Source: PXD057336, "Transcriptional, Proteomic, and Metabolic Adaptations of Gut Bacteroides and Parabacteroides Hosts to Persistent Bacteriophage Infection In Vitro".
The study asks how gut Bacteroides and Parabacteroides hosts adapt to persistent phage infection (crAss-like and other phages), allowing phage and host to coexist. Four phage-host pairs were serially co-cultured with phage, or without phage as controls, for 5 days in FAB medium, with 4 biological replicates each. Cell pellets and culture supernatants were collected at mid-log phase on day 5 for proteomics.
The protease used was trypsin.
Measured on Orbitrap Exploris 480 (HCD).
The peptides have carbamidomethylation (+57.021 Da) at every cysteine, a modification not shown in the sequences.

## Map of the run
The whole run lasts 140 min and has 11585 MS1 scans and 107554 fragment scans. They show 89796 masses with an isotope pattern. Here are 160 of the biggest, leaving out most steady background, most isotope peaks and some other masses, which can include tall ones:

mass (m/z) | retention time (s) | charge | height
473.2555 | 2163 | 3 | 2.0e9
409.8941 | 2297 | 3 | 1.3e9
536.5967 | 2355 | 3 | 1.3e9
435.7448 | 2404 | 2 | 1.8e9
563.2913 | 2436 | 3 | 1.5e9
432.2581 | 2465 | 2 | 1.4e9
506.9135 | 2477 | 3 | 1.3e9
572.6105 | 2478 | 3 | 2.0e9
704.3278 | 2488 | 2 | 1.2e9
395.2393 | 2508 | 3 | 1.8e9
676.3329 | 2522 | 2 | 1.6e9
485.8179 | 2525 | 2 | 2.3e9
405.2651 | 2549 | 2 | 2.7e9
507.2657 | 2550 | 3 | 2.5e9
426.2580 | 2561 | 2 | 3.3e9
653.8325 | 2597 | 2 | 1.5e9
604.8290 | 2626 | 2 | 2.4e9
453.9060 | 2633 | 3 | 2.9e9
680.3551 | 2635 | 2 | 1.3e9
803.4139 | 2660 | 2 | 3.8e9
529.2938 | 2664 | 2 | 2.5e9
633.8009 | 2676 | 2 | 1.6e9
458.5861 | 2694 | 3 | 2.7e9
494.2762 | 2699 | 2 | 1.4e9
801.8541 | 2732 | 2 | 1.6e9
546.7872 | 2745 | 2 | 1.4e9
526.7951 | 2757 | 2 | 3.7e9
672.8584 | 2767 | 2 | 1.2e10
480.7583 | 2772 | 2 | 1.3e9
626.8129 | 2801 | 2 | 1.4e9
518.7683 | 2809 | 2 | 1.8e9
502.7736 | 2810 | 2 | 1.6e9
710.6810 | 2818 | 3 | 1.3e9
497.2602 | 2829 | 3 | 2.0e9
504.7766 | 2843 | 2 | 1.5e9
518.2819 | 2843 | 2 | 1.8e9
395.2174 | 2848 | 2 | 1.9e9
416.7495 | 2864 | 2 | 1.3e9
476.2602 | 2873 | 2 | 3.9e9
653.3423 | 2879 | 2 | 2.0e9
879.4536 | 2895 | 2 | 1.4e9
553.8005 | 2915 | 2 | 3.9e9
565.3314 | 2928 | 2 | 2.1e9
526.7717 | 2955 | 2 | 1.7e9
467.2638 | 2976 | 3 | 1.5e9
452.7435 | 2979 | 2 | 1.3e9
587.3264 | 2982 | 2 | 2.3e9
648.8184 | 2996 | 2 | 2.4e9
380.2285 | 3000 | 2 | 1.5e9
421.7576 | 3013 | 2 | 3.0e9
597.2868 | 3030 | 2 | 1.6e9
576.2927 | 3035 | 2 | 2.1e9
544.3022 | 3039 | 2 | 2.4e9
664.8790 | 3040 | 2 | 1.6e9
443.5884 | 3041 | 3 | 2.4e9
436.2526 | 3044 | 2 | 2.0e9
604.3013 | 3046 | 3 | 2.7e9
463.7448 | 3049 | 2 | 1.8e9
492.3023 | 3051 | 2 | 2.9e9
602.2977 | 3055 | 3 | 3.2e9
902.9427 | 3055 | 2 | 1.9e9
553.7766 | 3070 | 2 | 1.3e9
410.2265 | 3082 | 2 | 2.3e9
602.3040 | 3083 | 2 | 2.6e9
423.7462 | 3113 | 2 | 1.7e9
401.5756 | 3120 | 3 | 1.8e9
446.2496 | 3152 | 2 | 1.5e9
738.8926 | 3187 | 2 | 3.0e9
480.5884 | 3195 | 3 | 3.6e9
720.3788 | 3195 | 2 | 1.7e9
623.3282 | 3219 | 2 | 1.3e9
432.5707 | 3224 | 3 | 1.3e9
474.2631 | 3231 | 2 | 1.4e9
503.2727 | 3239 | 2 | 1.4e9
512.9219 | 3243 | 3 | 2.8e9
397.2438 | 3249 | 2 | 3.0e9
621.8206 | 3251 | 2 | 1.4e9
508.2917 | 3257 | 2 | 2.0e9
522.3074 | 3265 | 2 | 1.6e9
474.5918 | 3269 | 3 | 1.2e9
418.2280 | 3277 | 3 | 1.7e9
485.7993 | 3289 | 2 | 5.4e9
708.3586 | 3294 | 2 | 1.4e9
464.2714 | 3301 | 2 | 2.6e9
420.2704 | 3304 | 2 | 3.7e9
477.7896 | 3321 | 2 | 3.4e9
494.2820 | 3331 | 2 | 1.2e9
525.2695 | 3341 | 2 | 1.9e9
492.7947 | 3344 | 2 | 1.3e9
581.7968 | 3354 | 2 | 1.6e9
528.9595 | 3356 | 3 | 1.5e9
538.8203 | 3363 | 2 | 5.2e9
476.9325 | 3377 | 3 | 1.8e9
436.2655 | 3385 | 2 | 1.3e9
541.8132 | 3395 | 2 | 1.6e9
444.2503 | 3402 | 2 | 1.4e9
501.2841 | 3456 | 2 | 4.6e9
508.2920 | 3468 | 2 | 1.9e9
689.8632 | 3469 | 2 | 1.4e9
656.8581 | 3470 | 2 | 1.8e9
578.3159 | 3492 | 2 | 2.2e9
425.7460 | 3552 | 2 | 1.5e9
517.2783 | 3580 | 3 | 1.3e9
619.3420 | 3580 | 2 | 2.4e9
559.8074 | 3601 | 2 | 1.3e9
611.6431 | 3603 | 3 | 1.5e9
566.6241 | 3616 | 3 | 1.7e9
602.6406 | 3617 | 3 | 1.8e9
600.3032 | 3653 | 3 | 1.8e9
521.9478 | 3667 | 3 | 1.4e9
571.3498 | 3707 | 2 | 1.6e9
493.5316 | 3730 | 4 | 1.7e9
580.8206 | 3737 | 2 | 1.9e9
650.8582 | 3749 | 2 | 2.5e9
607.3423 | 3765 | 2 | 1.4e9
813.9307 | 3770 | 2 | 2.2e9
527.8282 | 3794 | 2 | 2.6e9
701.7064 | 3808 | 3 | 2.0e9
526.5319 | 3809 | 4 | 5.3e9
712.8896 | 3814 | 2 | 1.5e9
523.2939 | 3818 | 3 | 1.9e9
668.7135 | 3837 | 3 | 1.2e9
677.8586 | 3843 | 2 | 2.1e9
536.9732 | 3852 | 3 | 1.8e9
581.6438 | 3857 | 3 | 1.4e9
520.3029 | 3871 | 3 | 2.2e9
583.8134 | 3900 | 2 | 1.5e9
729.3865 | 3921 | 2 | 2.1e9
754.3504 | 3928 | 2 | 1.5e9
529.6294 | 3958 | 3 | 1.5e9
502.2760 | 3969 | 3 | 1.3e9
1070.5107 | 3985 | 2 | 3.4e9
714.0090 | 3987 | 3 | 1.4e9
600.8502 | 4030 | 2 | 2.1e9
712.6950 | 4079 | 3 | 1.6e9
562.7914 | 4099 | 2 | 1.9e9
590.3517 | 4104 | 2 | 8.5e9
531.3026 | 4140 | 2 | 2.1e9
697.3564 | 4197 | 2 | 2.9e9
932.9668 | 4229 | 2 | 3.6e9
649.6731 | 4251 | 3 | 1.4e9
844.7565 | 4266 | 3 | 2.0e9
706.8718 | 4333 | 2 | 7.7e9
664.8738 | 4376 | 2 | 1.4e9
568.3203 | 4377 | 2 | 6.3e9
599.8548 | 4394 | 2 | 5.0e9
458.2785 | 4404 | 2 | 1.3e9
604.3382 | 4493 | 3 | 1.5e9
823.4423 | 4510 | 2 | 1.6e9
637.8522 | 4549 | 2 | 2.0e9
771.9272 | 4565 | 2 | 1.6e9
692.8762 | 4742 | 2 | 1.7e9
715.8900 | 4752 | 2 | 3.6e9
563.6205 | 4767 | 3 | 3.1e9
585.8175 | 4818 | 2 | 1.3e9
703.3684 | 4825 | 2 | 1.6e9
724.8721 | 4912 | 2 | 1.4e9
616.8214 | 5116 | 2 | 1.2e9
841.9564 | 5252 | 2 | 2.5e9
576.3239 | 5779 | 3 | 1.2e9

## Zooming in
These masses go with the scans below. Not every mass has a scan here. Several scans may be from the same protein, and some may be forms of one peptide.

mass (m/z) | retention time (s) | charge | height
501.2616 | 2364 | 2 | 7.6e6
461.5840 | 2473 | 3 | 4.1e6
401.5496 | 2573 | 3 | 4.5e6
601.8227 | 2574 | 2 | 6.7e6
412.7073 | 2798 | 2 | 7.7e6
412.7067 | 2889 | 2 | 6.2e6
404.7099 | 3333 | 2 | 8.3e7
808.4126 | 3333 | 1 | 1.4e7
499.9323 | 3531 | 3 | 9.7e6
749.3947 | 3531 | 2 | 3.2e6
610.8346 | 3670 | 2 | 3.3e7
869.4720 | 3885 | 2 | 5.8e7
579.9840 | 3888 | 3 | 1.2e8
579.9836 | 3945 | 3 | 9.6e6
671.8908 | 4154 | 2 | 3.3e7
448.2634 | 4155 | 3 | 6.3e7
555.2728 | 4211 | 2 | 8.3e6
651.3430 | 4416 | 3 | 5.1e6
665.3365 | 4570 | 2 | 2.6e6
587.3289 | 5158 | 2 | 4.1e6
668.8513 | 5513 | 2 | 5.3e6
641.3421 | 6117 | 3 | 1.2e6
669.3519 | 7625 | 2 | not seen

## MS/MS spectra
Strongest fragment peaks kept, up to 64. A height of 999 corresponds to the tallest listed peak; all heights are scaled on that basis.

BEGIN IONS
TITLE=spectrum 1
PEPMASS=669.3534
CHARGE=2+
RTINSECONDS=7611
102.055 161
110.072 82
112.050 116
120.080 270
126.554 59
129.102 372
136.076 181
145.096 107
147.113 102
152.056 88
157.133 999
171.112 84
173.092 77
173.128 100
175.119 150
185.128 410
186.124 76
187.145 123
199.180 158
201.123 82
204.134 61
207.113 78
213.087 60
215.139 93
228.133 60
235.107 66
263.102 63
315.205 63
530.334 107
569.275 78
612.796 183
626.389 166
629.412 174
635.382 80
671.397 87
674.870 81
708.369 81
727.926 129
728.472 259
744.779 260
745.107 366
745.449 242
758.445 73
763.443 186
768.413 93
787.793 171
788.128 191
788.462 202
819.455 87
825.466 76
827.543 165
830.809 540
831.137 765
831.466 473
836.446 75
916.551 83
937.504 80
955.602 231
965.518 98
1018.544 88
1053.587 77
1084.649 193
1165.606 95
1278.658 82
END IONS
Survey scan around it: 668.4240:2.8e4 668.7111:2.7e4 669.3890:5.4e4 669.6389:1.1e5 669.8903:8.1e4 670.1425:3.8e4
Fragment annotation: -
Suggested sequence: unassigned

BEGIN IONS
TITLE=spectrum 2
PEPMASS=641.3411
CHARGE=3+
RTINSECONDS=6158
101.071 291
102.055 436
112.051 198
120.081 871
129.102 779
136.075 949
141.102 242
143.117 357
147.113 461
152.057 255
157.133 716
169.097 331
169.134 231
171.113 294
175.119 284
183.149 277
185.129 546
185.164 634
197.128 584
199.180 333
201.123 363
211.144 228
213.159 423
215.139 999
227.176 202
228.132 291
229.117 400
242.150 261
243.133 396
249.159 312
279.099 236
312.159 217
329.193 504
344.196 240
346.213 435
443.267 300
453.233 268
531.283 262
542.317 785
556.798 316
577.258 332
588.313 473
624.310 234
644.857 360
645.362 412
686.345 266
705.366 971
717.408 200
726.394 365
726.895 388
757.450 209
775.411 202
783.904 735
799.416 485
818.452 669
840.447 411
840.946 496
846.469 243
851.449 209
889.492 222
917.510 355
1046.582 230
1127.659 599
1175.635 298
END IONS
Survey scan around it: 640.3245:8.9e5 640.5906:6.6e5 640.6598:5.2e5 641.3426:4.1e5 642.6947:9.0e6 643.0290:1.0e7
Fragment annotation: 215.139 (a(2)), 136.075 (imm Y), 129.102 (y(1)-H2O), 783.904 (y(13)(2+)), 840.946 (y(14)(2+) iso1), 588.313 (y(10)(2+)), 147.113 (y(1)), 102.055 (a(1)), 645.362 (y(11)(2+) iso1), 840.447 (y(14)(2+)), 243.133 (b(2)), 726.895 (y(12)(2+) iso1), 726.394 (y(12)(2+)), 644.857 (y(11)(2+)), 1175.635 (y(10)), 453.233 (b(4)-H2O), 846.469 (y(7)), 344.196 (y(3)-H2O), 1046.582 (y(9))
Suggested sequence: ELLDYIESINKELNTK
Confidence: secure
From: Probable GTP-binding protein EngB (engB, A0A3E4IKZ1, Bacteroides intestinalis)

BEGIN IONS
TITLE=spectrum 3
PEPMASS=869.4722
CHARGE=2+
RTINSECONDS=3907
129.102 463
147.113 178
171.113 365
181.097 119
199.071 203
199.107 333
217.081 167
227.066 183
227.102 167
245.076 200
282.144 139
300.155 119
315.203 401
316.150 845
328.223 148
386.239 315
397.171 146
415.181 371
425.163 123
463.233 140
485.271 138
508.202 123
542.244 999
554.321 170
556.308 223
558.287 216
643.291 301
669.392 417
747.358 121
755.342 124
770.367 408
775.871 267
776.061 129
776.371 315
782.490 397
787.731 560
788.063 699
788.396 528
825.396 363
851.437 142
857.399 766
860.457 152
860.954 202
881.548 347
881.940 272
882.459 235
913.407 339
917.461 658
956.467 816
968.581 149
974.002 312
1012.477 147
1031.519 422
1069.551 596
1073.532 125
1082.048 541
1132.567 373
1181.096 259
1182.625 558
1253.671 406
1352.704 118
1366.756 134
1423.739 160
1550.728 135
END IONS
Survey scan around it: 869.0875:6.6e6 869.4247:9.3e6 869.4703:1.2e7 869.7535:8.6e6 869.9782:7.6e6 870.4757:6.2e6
Fragment annotation: 956.467 (y(10)), 857.399 (y(9)), 1069.551 (y(11)), 1182.625 (y(12)), 129.102 (y(1)-H2O), 669.392 (b(6)), 770.367 (y(8)), 1253.671 (y(13)), 315.203 (y(3)), 881.548 (b(8)), 386.239 (y(4)), 556.308 (b(5)), 558.287 (y(6)), 860.954 (precursor-NH3(2+)), 147.113 (y(1)), 1423.739 (b(14)), 968.581 (b(9)), 485.271 (b(4)), 1366.756 (y(14)), 1352.704 (b(13))
Suggested sequence: KNELALIVSPDGDAPAK
Confidence: secure
From: Quercetin 2,3-dioxygenase (yhhW, A0A6N2XIS9, Bacteroides intestinalis)
Apparently also in the isolation window: EDPTTDIAIVGHTDKVGTYEANMK/3 at m/z 869.09, with 245.076 (b(2)), 463.233 (y(4)), 755.342 (y(6)), 913.407 (y(8)), 1012.477 (y(9)), 1550.728 (y(14))

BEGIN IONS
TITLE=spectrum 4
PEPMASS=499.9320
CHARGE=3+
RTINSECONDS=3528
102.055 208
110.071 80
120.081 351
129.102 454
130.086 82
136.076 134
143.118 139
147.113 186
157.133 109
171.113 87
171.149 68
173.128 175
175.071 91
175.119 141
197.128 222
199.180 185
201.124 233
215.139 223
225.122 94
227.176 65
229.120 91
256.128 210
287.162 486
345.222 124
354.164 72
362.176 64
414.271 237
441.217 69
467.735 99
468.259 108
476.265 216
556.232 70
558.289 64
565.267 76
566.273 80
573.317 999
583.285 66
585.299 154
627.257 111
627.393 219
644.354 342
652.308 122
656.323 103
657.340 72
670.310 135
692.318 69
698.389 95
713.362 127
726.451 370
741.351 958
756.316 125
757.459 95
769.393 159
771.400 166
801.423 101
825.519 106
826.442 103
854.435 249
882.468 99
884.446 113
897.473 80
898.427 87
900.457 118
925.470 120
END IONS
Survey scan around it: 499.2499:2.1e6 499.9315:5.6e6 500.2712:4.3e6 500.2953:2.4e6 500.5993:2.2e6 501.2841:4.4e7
Fragment annotation: 573.317 (y(5)), 741.351 (b(7)), 287.162 (y(5)(2+)), 120.081 (b(2)-NH3(2+)), 644.354 (y(6)), 854.435 (b(8)), 476.265 (y(4)), 175.119 (y(1)), 143.118 (internal IG-CO), 670.310 (b(6)), 713.362 (a(7)), 345.222 (y(3)), 652.308 (b(6)-H2O), 925.470 (b(9)), 468.259 (b(4)), 826.442 (a(8)), 171.113 (internal IG), 897.473 (a(9)), 565.267 (b(5)-H2O), 583.285 (b(5)), 362.176 (b(7)-H2O(2+))
Suggested sequence: VRPDDSAIAPMIGR
Confidence: secure
From: Uncharacterized protein (DWX27_11700, A0A412P8S5, Bacteroides intestinalis)

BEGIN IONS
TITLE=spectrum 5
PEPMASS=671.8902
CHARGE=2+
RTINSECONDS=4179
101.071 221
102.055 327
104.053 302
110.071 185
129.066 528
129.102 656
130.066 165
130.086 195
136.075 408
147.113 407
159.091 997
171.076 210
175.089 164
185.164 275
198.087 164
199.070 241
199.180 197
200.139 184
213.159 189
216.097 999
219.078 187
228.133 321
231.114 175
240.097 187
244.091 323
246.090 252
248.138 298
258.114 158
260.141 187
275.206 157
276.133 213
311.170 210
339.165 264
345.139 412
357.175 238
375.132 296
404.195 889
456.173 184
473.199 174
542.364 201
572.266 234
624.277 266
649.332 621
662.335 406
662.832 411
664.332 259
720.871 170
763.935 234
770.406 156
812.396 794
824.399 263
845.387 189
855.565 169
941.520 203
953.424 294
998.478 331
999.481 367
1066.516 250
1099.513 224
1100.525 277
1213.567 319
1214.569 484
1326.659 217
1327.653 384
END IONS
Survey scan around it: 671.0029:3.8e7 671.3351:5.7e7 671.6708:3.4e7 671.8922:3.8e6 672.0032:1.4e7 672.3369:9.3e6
Fragment annotation: 129.102 (y(1)-H2O), 147.113 (y(1)), 102.055 (imm E), 104.053 (imm M), 375.132 (b(3)), 246.090 (b(2)), 542.364 (y(5)), 130.086 (y(1)-NH3), 855.565 (y(8))
Suggested sequence: NMEIISIPLKGK
Confidence: probable
From: Quercetin 2,3-dioxygenase (yhhW, A0A6N2XIS9, Bacteroides intestinalis)
Apparently also in the isolation window: TNEQVILNTWYGGEMKK/3 at m/z 671.00, with 216.097 (b(2)), 275.206 (y(2)), 345.139 (b(3)), 473.199 (b(4)), 572.266 (b(5)), 649.332 (y(6)), 812.396 (y(7)), 998.478 (y(8)), 1213.567 (y(10))

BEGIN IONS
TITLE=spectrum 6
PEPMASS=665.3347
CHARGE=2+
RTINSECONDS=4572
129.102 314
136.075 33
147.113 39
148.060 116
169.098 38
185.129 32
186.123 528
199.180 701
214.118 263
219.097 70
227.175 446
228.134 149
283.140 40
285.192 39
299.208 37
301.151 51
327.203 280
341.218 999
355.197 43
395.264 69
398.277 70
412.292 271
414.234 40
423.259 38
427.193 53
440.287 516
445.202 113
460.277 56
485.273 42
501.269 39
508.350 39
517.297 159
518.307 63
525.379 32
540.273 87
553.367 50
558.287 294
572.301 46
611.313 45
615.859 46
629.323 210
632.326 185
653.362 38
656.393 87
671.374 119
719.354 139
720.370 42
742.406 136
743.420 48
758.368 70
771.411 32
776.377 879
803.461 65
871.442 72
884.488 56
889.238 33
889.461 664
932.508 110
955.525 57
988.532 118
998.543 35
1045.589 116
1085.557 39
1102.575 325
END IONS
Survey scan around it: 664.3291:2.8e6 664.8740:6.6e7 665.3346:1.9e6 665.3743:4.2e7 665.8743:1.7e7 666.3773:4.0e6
Fragment annotation: -
Suggested sequence: unidentified
Seems to contain ions of: IINVLGSDGKLAE/2 at m/z 664.87, with 148.060 (y(1)), 219.097 (y(2)), 227.175 (b(2)), 341.218 (b(3)), 440.287 (b(4)), 460.277 (y(4)), 517.297 (y(5)), 553.367 (b(5)), 632.326 (y(6)), 719.354 (y(7)), 776.377 (y(8)), 889.461 (y(9)), 988.532 (y(10)), 1102.575 (y(11))

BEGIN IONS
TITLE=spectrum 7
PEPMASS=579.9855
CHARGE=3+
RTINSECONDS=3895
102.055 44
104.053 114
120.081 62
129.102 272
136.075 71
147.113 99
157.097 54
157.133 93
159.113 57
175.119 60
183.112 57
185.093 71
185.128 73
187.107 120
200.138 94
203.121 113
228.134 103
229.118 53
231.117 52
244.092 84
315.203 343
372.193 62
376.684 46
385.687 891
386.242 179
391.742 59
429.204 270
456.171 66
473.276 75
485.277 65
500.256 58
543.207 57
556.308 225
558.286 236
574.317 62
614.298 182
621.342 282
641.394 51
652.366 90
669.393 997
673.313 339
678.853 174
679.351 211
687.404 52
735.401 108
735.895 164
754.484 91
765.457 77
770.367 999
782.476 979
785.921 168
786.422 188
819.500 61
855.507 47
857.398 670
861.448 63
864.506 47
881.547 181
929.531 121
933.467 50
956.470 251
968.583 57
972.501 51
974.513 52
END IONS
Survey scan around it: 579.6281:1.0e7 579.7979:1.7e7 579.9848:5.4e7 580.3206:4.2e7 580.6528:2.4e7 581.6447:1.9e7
Same neutral mass as scan 3, in a different charge state and at about the same time. The peaks in common include scan 3's b(9), y(1), y(3), y(4), y(6), y(8), y(9) and y(10).
Fragment annotation: 770.367 (y(8)), 669.393 (b(6)), 782.476 (b(7)), 385.687 (y(8)(2+)), 857.398 (y(9)), 315.203 (y(3)), 673.313 (y(7)), 129.102 (y(1)-H2O), 429.204 (y(9)(2+)), 956.470 (y(10)), 558.286 (y(6)), 556.308 (b(5)), 881.547 (b(8)), 386.242 (y(4)), 187.107 (internal VS), 147.113 (y(1)), 200.138 (y(2)-H2O), 157.133 (internal LA-CO), 754.484 (a(7)), 652.366 (b(6)-NH3), 244.092 (internal NE), 765.457 (b(7)-NH3), 185.128 (internal LA), 185.093 (internal SP), 456.171 (internal PDGDA), 485.277 (b(4)), 391.742 (b(7)(2+)), 968.583 (b(9)), 159.113 (internal VS-CO), 157.097 (internal SP-CO), 641.394 (a(6)), 376.684 (y(8)-H2O(2+)), 102.055 (imm E)
Suggested sequence: KNELALIVSPDGDAPAK
Confidence: secure
From: Quercetin 2,3-dioxygenase (yhhW, A0A6N2XIS9, Bacteroides intestinalis)

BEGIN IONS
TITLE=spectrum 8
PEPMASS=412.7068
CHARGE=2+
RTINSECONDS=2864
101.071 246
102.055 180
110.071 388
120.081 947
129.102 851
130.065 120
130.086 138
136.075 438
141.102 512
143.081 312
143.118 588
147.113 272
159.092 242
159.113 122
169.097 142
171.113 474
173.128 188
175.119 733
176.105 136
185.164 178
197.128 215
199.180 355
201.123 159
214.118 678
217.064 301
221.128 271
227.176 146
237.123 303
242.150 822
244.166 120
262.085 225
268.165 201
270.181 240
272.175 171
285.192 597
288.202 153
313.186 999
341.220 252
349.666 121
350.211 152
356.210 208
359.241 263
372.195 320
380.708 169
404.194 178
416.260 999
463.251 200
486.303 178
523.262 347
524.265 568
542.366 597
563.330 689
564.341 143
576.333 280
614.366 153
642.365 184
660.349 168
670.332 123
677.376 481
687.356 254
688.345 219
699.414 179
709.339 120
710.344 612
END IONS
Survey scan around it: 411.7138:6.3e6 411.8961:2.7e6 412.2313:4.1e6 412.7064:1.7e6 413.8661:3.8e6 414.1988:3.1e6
Fragment annotation: 416.260 (y(4)), 120.081 (imm F), 242.150 (internal GAL), 175.119 (y(1)), 563.330 (y(5)), 677.376 (y(6)), 359.241 (y(3)), 262.085 (b(2)), 404.194 (precursor-NH3(2+)), 380.708 (precursor-CH4SO(2+)), 660.349 (y(6)-NH3), 288.202 (y(2))
Suggested sequence: M[+15.9949]NFGALR
Confidence: secure
From: Quercetin 2,3-dioxygenase (yhhW, A0A6N2XIS9, Bacteroides intestinalis)

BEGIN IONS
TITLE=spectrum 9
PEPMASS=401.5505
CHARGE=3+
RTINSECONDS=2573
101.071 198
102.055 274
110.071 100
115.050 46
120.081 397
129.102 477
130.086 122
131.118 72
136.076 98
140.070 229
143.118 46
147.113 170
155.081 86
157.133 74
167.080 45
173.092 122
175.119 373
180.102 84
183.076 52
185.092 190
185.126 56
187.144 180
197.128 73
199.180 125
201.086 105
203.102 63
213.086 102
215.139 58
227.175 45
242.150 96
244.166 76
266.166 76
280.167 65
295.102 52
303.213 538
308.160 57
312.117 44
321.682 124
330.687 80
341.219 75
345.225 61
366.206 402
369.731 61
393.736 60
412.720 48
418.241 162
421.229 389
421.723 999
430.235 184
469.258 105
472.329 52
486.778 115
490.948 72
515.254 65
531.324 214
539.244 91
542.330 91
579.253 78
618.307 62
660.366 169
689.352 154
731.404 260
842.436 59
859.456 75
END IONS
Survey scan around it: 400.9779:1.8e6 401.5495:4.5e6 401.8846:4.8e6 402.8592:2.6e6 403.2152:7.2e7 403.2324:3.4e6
Fragment annotation: 421.723 (y(7)-NH3(2+)), 303.213 (y(2)), 366.206 (y(6)(2+)), 421.229 (y(7)-H2O(2+)), 175.119 (y(1)), 102.055 (a(1)), 731.404 (y(6)), 531.324 (y(4)), 101.071 (imm Q), 430.235 (y(7)(2+)), 187.144 (internal TI-CO), 660.366 (y(5)), 418.241 (y(3)), 321.682 (y(5)-H2O(2+)), 173.092 (internal AE-CO), 486.778 (y(8)(2+)), 201.086 (internal AE), 213.086 (b(2)-H2O), 242.150 (internal IQ), 330.687 (y(5)(2+)), 266.166 (y(4)(2+)), 859.456 (y(7)), 197.128 (internal TI-H2O), 203.102 (a(2)), 842.436 (y(7)-NH3), 215.139 (internal TI), 183.076 (internal AE-H2O)
Suggested sequence: ETIQAELDKR
Confidence: secure
From: a variant or close relative of UDP-glucose 6-dehydrogenase (DW027_06655, A0A174DW32, Bacteroides xylanisolvens)

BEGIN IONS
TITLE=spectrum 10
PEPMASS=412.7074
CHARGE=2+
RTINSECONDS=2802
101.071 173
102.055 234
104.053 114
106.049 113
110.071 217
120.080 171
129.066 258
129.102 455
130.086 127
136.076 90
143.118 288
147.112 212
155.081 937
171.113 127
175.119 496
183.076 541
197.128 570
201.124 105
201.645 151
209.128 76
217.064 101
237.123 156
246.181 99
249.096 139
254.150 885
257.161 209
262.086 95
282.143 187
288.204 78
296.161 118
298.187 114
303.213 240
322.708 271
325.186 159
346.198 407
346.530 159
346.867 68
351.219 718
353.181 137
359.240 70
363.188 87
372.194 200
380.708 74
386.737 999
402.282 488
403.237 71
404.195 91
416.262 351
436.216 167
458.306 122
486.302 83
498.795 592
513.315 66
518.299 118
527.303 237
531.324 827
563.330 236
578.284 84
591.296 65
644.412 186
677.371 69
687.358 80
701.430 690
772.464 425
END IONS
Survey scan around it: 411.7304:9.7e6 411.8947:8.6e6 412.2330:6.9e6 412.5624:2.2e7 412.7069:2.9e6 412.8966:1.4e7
The same precursor as scan 8. Shared peaks include scan 8's b(2), y(1), y(2), y(3), y(4), y(5) and y(6).
Fragment annotation: 175.119 (y(1)), 416.262 (y(4)), 563.330 (y(5)), 120.080 (imm F), 104.053 (imm M), 262.086 (b(2)), 404.195 (precursor-NH3(2+)), 288.204 (y(2)), 380.708 (precursor-CH4SO(2+)), 359.240 (y(3)), 677.371 (y(6))
Suggested sequence: M[+15.9949]NFGALR
Confidence: probable
From: Quercetin 2,3-dioxygenase (yhhW, A0A6N2XIS9, Bacteroides intestinalis)

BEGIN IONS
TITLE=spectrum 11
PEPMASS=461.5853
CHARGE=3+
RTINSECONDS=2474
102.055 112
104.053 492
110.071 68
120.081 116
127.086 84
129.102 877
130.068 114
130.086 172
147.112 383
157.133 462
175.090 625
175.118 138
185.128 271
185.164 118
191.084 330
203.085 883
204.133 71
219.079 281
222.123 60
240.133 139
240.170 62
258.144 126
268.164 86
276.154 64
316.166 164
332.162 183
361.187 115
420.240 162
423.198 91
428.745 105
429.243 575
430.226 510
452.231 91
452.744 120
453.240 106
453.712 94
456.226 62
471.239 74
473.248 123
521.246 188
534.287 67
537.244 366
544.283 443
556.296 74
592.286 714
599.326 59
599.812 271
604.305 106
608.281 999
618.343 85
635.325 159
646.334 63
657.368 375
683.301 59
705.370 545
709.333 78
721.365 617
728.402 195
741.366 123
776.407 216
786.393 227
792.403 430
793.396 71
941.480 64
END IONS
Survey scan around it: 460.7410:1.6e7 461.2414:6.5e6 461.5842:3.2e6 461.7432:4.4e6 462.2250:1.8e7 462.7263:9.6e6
Fragment annotation: 129.102 (y(1)-H2O), 157.133 (a(2)), 147.112 (y(1)), 185.128 (b(2)), 599.812 (y(12)(2+)), 130.086 (y(1)-NH3), 635.325 (y(13)(2+)), 741.366 (y(7)), 604.305 (y(6)), 556.296 (y(11)(2+)), 471.239 (y(9)(2+)), 204.133 (y(2)), 110.071 (imm H), 941.480 (y(9))
Suggested sequence: LASGLSLHGNQTGK
Confidence: secure
From: Thiol-disulfide oxidoreductase ResA (resA_12, A0A6N2XL35, Bacteroides intestinalis)
Apparently also in the isolation window: M[+15.9949]AIANTMR/2 at m/z 462.22, with 175.118 (y(1)), 219.079 (b(2)), 332.162 (b(3)), 521.246 (y(4)), 592.286 (y(5)), 705.370 (y(6)), 776.407 (y(7))

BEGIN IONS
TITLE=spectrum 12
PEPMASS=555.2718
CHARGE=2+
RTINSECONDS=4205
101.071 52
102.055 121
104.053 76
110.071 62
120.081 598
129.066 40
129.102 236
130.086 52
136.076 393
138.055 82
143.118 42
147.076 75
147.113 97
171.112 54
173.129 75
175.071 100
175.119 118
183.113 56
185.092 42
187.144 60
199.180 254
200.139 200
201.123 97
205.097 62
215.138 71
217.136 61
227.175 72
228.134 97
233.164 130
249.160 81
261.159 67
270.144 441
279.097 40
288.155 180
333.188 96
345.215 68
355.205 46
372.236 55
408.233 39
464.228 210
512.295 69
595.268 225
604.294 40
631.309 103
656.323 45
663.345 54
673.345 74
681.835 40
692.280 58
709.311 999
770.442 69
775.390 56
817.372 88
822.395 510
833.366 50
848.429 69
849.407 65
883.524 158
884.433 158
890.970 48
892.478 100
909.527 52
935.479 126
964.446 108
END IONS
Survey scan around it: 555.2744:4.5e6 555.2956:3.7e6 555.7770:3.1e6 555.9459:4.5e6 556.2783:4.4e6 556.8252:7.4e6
Fragment annotation: 709.311 (y(6)), 822.395 (y(7)), 270.144 (b(3)-H2O), 595.268 (y(5)), 464.228 (y(4)), 288.155 (b(3)), 935.479 (y(8)), 175.119 (y(1)), 175.071 (b(2)), 333.188 (y(3)), 104.053 (imm M), 147.076 (a(2)), 692.280 (y(6)-NH3)
Suggested sequence: SSLINMMTGR
Confidence: probable
From: Probable GTP-binding protein EngB (engB, A0A3E4IKZ1, Bacteroides intestinalis)

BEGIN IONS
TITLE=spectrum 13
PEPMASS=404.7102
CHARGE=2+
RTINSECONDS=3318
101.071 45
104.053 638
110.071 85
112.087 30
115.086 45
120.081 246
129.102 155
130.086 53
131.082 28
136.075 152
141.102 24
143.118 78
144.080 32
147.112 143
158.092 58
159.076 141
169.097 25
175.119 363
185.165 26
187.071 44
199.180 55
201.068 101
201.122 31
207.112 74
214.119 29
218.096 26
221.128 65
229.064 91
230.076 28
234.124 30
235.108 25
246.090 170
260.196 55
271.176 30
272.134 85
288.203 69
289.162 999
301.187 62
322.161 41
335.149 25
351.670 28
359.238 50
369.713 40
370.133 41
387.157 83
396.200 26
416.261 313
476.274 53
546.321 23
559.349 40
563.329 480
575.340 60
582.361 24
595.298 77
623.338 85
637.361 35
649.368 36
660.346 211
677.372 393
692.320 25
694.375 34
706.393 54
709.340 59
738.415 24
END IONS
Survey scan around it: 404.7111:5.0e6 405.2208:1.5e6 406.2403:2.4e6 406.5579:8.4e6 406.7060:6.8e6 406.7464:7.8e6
Relative to scan 8, this peptide measures about 15.99 Da lighter. The peaks in common include scan 8's y(1), y(2), y(3), y(4), y(5) and y(6). Moved by the same mass: scan 8's b(2) to 246.090.
Fragment annotation: 104.053 (imm M), 563.329 (y(5)), 677.372 (y(6)), 175.119 (y(1)), 416.261 (y(4)), 120.081 (imm F), 660.346 (y(6)-NH3), 246.090 (b(2)), 229.064 (b(2)-NH3), 288.203 (y(2)), 158.092 (y(1)-NH3), 359.238 (y(3)), 271.176 (y(2)-NH3), 112.087 (imm R-NH3), 396.200 (precursor-NH3(2+)), 218.096 (a(2))
Suggested sequence: MNFGALR
Confidence: secure
From: Quercetin 2,3-dioxygenase (yhhW, A0A6N2XIS9, Bacteroides intestinalis)

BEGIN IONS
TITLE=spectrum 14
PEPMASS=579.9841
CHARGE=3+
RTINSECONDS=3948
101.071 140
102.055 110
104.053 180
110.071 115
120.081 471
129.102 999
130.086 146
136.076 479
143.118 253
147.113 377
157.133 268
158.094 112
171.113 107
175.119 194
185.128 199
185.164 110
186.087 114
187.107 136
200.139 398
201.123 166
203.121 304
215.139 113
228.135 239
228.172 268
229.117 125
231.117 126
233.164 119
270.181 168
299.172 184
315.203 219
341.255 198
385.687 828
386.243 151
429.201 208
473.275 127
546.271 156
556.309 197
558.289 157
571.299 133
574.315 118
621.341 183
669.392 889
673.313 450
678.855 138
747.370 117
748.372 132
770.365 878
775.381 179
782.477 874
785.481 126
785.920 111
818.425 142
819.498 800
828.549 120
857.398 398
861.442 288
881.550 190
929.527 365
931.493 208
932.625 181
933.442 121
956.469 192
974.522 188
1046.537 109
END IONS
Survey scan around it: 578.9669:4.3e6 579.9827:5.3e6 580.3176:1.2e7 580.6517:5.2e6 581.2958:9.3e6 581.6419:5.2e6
The same neutral mass as scan 3, in a different charge state. Shared peaks include scan 3's b(8), y(1), y(3), y(4), y(6), y(8), y(9) and y(10).
Fragment annotation: 129.102 (y(1)-H2O), 669.392 (b(6)), 770.365 (y(8)), 782.477 (b(7)), 385.687 (y(8)(2+)), 673.313 (y(7)), 200.139 (y(2)-H2O), 857.398 (y(9)), 147.113 (y(1)), 315.203 (y(3)), 429.201 (y(9)(2+)), 556.309 (b(5)), 956.469 (y(10)), 881.550 (b(8)), 201.123 (y(2)-NH3), 558.289 (y(6)), 386.243 (y(4)), 130.086 (y(1)-NH3), 102.055 (imm E)
Suggested sequence: KNELALIVSPDGDAPAK
Confidence: secure
From: Quercetin 2,3-dioxygenase (yhhW, A0A6N2XIS9, Bacteroides intestinalis)

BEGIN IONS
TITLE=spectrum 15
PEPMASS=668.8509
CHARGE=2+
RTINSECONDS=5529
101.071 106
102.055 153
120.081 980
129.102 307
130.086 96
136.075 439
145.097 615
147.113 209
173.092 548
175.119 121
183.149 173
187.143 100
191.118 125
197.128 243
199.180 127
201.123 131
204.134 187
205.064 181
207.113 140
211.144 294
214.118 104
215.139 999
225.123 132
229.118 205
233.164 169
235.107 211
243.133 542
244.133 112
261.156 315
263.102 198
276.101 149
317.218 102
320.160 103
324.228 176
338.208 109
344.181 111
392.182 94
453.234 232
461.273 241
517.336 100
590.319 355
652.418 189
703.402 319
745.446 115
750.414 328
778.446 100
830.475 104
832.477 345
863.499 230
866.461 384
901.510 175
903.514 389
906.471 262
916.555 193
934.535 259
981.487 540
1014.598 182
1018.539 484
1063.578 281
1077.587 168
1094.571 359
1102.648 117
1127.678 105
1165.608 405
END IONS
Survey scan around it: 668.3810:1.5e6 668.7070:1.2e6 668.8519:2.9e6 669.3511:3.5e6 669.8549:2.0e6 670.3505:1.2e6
Relative to scan 2, the neutral mass is about 585.31 Da lighter. Recurring here: scan 2's b(2) and y(1). Moved by the same mass: scan 2's y(7) to 261.156 (y(2) here), y(9) to 461.273 (y(4) here), y(10) to 590.319 (y(5) here).
Fragment annotation: 215.139 (a(2)), 243.133 (b(2)), 981.487 (y(8)), 136.075 (imm Y), 866.461 (y(7)), 1094.571 (y(9)), 590.319 (y(5)), 703.402 (y(6)), 261.156 (y(2)), 129.102 (y(1)-H2O), 461.273 (y(4)), 453.234 (b(4)-H2O), 147.113 (y(1)), 102.055 (a(1)), 225.123 (b(2)-H2O), 244.133 (y(2)-NH3), 338.208 (b(3)-H2O), 130.086 (y(1)-NH3), 392.182 (internal LDY)
Suggested sequence: ELLDYIESINK
Confidence: secure
From: Probable GTP-binding protein EngB (engB, A0A3E4IKZ1, Bacteroides intestinalis)

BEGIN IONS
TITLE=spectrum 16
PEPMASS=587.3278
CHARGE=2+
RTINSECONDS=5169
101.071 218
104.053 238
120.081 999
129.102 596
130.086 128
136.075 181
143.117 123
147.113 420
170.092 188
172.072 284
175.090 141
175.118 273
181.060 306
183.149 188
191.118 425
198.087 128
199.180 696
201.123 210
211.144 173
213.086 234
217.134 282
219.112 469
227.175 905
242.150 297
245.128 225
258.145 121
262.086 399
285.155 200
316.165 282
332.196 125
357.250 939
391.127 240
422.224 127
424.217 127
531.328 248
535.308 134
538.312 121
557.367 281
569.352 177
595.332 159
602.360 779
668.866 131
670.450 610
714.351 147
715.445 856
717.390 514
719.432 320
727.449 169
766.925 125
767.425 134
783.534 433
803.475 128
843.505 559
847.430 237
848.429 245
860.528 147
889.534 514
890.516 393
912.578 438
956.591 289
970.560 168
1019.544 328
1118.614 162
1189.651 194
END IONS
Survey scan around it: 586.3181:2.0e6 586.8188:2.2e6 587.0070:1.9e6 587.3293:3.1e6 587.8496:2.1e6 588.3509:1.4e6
Fragment annotation: 357.250 (y(3)), 670.450 (y(6)), 129.102 (y(1)-H2O), 912.578 (y(8)), 783.534 (y(7)), 147.113 (y(1)), 262.086 (b(2)), 557.367 (y(5)), 391.127 (b(3)), 104.053 (imm M), 130.086 (y(1)-NH3), 198.087 (b(2)-CH4SO)
Suggested sequence: NM[+15.9949]EIISIPLK
Confidence: secure
From: Quercetin 2,3-dioxygenase (yhhW, A0A6N2XIS9, Bacteroides intestinalis)
Apparently also in the isolation window: AFLQLAASVVR/2 at m/z 587.85, with 175.118 (y(1)), 219.112 (b(2)), 332.196 (b(3)), 531.328 (y(5)), 602.360 (y(6)), 715.445 (y(7)), 843.505 (y(8)), 956.591 (y(9))

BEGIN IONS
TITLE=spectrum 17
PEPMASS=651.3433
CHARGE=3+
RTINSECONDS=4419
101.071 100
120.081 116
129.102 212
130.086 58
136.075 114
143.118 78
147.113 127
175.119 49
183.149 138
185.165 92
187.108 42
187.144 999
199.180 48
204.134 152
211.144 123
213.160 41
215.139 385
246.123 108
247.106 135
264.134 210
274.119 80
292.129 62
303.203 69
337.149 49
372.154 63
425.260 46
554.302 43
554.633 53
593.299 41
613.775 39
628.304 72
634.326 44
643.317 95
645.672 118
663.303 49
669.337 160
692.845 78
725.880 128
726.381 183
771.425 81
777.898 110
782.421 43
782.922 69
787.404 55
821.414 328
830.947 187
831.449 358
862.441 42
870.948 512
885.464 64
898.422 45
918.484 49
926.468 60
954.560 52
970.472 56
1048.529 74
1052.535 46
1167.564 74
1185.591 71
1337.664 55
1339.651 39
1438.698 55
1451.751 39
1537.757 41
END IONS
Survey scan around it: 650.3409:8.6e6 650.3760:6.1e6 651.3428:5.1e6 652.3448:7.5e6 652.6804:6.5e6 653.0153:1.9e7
Fragment annotation: 831.449 (y(15)(2+) iso1), 129.102 (y(1)-H2O), 264.134 (a(2)), 830.947 (y(15)(2+)), 726.381 (y(13)(2+) iso1), 669.337 (y(12)(2+)), 725.880 (y(13)(2+)), 147.113 (y(1)), 645.672 (precursor-NH3(3+)), 120.081 (imm F), 136.075 (imm Y), 101.071 (a(1)), 274.119 (b(2)-H2O), 1167.564 (y(10)), 782.922 (y(14)(2+) iso1), 372.154 (b(3)-NH3), 292.129 (b(2)), 130.086 (y(1)-NH3), 1337.664 (y(12)), 554.633 (y(15)(3+) iso1), 1052.535 (y(9)), 782.421 (y(14)(2+)), 554.302 (y(15)(3+))
Suggested sequence: QYPLLGIDSETRPSFTK
Confidence: probable
From: 3'-5' exonuclease domain-containing protein 2 (EAJ06_08970, A0A4Q5HES2, Bacteroides intestinalis)

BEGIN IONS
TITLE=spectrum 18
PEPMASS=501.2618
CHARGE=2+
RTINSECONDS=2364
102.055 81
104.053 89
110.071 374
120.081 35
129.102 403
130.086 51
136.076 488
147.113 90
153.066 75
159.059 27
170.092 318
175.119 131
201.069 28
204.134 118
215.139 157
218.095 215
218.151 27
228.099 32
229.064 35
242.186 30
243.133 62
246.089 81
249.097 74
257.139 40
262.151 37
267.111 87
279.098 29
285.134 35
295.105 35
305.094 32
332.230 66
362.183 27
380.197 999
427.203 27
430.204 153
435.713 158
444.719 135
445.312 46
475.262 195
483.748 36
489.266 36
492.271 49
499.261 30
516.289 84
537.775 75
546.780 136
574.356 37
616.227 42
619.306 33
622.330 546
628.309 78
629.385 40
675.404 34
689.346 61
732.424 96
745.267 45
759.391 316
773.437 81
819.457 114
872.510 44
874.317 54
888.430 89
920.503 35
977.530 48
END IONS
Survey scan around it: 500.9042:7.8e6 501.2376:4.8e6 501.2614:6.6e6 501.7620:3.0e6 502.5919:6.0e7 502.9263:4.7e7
Fragment annotation: 622.330 (y(5)), 110.071 (imm H), 759.391 (y(6)), 475.262 (y(4)), 435.713 (y(7)-H2O(2+)), 215.139 (a(2)), 444.719 (y(7)(2+)), 175.119 (y(1)), 888.430 (y(7)), 267.111 (internal EH), 102.055 (imm E), 249.097 (internal EH-H2O), 243.133 (b(2)), 257.139 (internal HF-CO), 262.151 (y(2)), 285.134 (internal HF), 120.081 (imm F), 362.183 (b(3)-H2O)
Suggested sequence: IEHFNVSR
Confidence: secure
From: Cold-shock DNA-binding domain protein (HMPREF2531_02164, A0A139LI96, Bacteroides intestinalis)

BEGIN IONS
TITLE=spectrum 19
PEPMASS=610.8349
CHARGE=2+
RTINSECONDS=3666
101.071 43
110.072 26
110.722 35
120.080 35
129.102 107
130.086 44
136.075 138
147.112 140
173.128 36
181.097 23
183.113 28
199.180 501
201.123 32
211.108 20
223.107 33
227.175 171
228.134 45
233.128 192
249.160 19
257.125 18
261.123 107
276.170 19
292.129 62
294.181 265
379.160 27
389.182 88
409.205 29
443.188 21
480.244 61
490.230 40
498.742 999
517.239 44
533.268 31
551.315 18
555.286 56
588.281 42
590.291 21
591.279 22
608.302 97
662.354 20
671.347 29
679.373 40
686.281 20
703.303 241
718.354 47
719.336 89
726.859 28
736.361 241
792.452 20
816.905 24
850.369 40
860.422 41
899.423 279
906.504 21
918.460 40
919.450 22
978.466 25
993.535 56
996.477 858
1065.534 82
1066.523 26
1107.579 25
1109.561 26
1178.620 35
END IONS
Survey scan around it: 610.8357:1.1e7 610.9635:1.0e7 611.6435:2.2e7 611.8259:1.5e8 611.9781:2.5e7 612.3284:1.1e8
Fragment annotation: 147.112 (y(1)), 136.075 (imm Y), 129.102 (y(1)-H2O), 993.535 (y(8)), 228.134 (b(2)), 130.086 (y(1)-NH3), 101.071 (imm Q), 679.373 (y(5)), 1107.579 (y(9)), 906.504 (y(7)), 792.452 (y(6)), 211.108 (b(2)-NH3), 662.354 (y(5)-NH3), 551.315 (y(4))
Suggested sequence: LNSNIQQYLK
Confidence: probable
From: Probable GTP-binding protein EngB (engB, A0A3E4IKZ1, Bacteroides intestinalis)
Apparently also in the isolation window: ILPYQQADFK/2 at m/z 611.83, with 227.175 (b(2)), 294.181 (y(2)), 409.205 (y(3)), 480.244 (y(4)), 608.302 (y(5)), 736.361 (y(6)), 899.423 (y(7)), 996.477 (y(8)), 1109.561 (y(9))

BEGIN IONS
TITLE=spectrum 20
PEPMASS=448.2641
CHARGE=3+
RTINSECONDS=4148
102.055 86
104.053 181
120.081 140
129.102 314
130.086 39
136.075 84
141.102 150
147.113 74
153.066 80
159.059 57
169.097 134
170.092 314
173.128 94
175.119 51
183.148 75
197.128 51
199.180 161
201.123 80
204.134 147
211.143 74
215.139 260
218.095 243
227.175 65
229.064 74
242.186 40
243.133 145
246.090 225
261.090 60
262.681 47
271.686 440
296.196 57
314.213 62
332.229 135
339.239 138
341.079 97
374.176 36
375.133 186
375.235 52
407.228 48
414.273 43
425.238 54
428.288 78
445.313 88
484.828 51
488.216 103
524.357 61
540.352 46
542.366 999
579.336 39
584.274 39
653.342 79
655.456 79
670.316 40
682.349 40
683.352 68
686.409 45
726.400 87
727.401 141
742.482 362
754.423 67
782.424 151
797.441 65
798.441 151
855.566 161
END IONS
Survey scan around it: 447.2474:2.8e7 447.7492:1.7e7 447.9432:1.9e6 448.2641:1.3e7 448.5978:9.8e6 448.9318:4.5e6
The same neutral mass as scan 5, at another charge. Shared peaks include that scan's b(2), b(3), y(1), y(5) and y(8).
Fragment annotation: 542.366 (y(5)), 271.686 (y(5)(2+)), 742.482 (y(7)), 129.102 (y(1)-H2O), 215.139 (internal EI-CO), 218.095 (a(2)), 246.090 (b(2)), 375.133 (b(3)), 104.053 (imm M), 199.180 (internal II-CO), 855.566 (y(8)), 204.134 (y(2)), 243.133 (internal EI), 339.239 (internal PLK), 332.229 (y(3)), 488.216 (b(4)), 173.128 (internal IS-CO), 445.313 (y(4)), 102.055 (imm E), 201.123 (internal IS), 655.456 (y(6)), 428.288 (y(8)(2+)), 183.148 (internal IP-CO), 229.064 (b(2)-NH3), 211.143 (internal IP), 147.113 (y(1)), 227.175 (internal II), 261.090 (internal ME), 484.828 (y(9)(2+)), 242.186 (internal LK), 670.316 (b(6)-H2O), 130.086 (y(1)-NH3), 584.274 (b(5)-NH3), 374.176 (internal MEI)
Suggested sequence: NMEIISIPLKGK
Confidence: secure
From: Quercetin 2,3-dioxygenase (yhhW, A0A6N2XIS9, Bacteroides intestinalis)

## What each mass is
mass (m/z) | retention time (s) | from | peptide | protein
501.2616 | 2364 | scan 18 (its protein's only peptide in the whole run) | IEHFNVSR | Cold-shock DNA-binding domain protein (A0A139LI96) (rests on one peptide)
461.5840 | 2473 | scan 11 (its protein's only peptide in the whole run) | LASGLSLHGNQTGK | Thiol-disulfide oxidoreductase ResA (A0A6N2XL35) (rests on one peptide)
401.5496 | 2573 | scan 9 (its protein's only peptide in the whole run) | ETIQAELDKR | a variant or close relative of UDP-glucose 6-dehydrogenase (A0A174DW32) (rests on one peptide)
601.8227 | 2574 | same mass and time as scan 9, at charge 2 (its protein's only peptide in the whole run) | ETIQAELDKR | a variant or close relative of UDP-glucose 6-dehydrogenase (A0A174DW32) (rests on one peptide)
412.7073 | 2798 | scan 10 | M[+15.9949]NFGALR | yhhW
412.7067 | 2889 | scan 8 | M[+15.9949]NFGALR | yhhW
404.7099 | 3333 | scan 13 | MNFGALR | yhhW
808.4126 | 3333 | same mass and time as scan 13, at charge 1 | MNFGALR | yhhW
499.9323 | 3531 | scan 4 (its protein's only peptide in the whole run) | VRPDDSAIAPMIGR | Uncharacterized protein (A0A412P8S5) (rests on one peptide)
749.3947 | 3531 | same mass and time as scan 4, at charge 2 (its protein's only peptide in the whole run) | VRPDDSAIAPMIGR | Uncharacterized protein (A0A412P8S5) (rests on one peptide)
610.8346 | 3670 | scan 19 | LNSNIQQYLK | engB
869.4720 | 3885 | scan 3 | KNELALIVSPDGDAPAK | yhhW
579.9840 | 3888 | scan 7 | KNELALIVSPDGDAPAK | yhhW
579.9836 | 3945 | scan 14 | KNELALIVSPDGDAPAK | yhhW
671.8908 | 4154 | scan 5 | NMEIISIPLKGK | yhhW
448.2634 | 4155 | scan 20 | NMEIISIPLKGK | yhhW
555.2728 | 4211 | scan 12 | SSLINMMTGR | engB
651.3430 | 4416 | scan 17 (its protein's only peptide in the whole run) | QYPLLGIDSETRPSFTK | 3'-5' exonuclease domain-containing protein 2 (A0A4Q5HES2) (rests on one peptide)
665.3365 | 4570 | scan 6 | unknown | -
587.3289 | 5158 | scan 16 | NM[+15.9949]EIISIPLK | yhhW
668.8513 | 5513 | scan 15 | ELLDYIESINK | engB
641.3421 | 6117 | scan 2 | ELLDYIESINKELNTK | engB
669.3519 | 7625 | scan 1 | unknown | -

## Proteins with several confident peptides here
- Scans 2, 12, 15 and 19: 4 peptides of Probable GTP-binding protein EngB (engB, A0A3E4IKZ1, Bacteroides intestinalis). These scans cover residues 37-46, 152-161 and 186-201 of its 201 residues.
- Scans 3, 5, 7, 8, 10, 13, 14, 16 and 20: 4 peptides of Quercetin 2,3-dioxygenase (yhhW, A0A6N2XIS9, Bacteroides intestinalis). These scans cover residues 36-42, 62-73 and 142-158 of its 234 residues.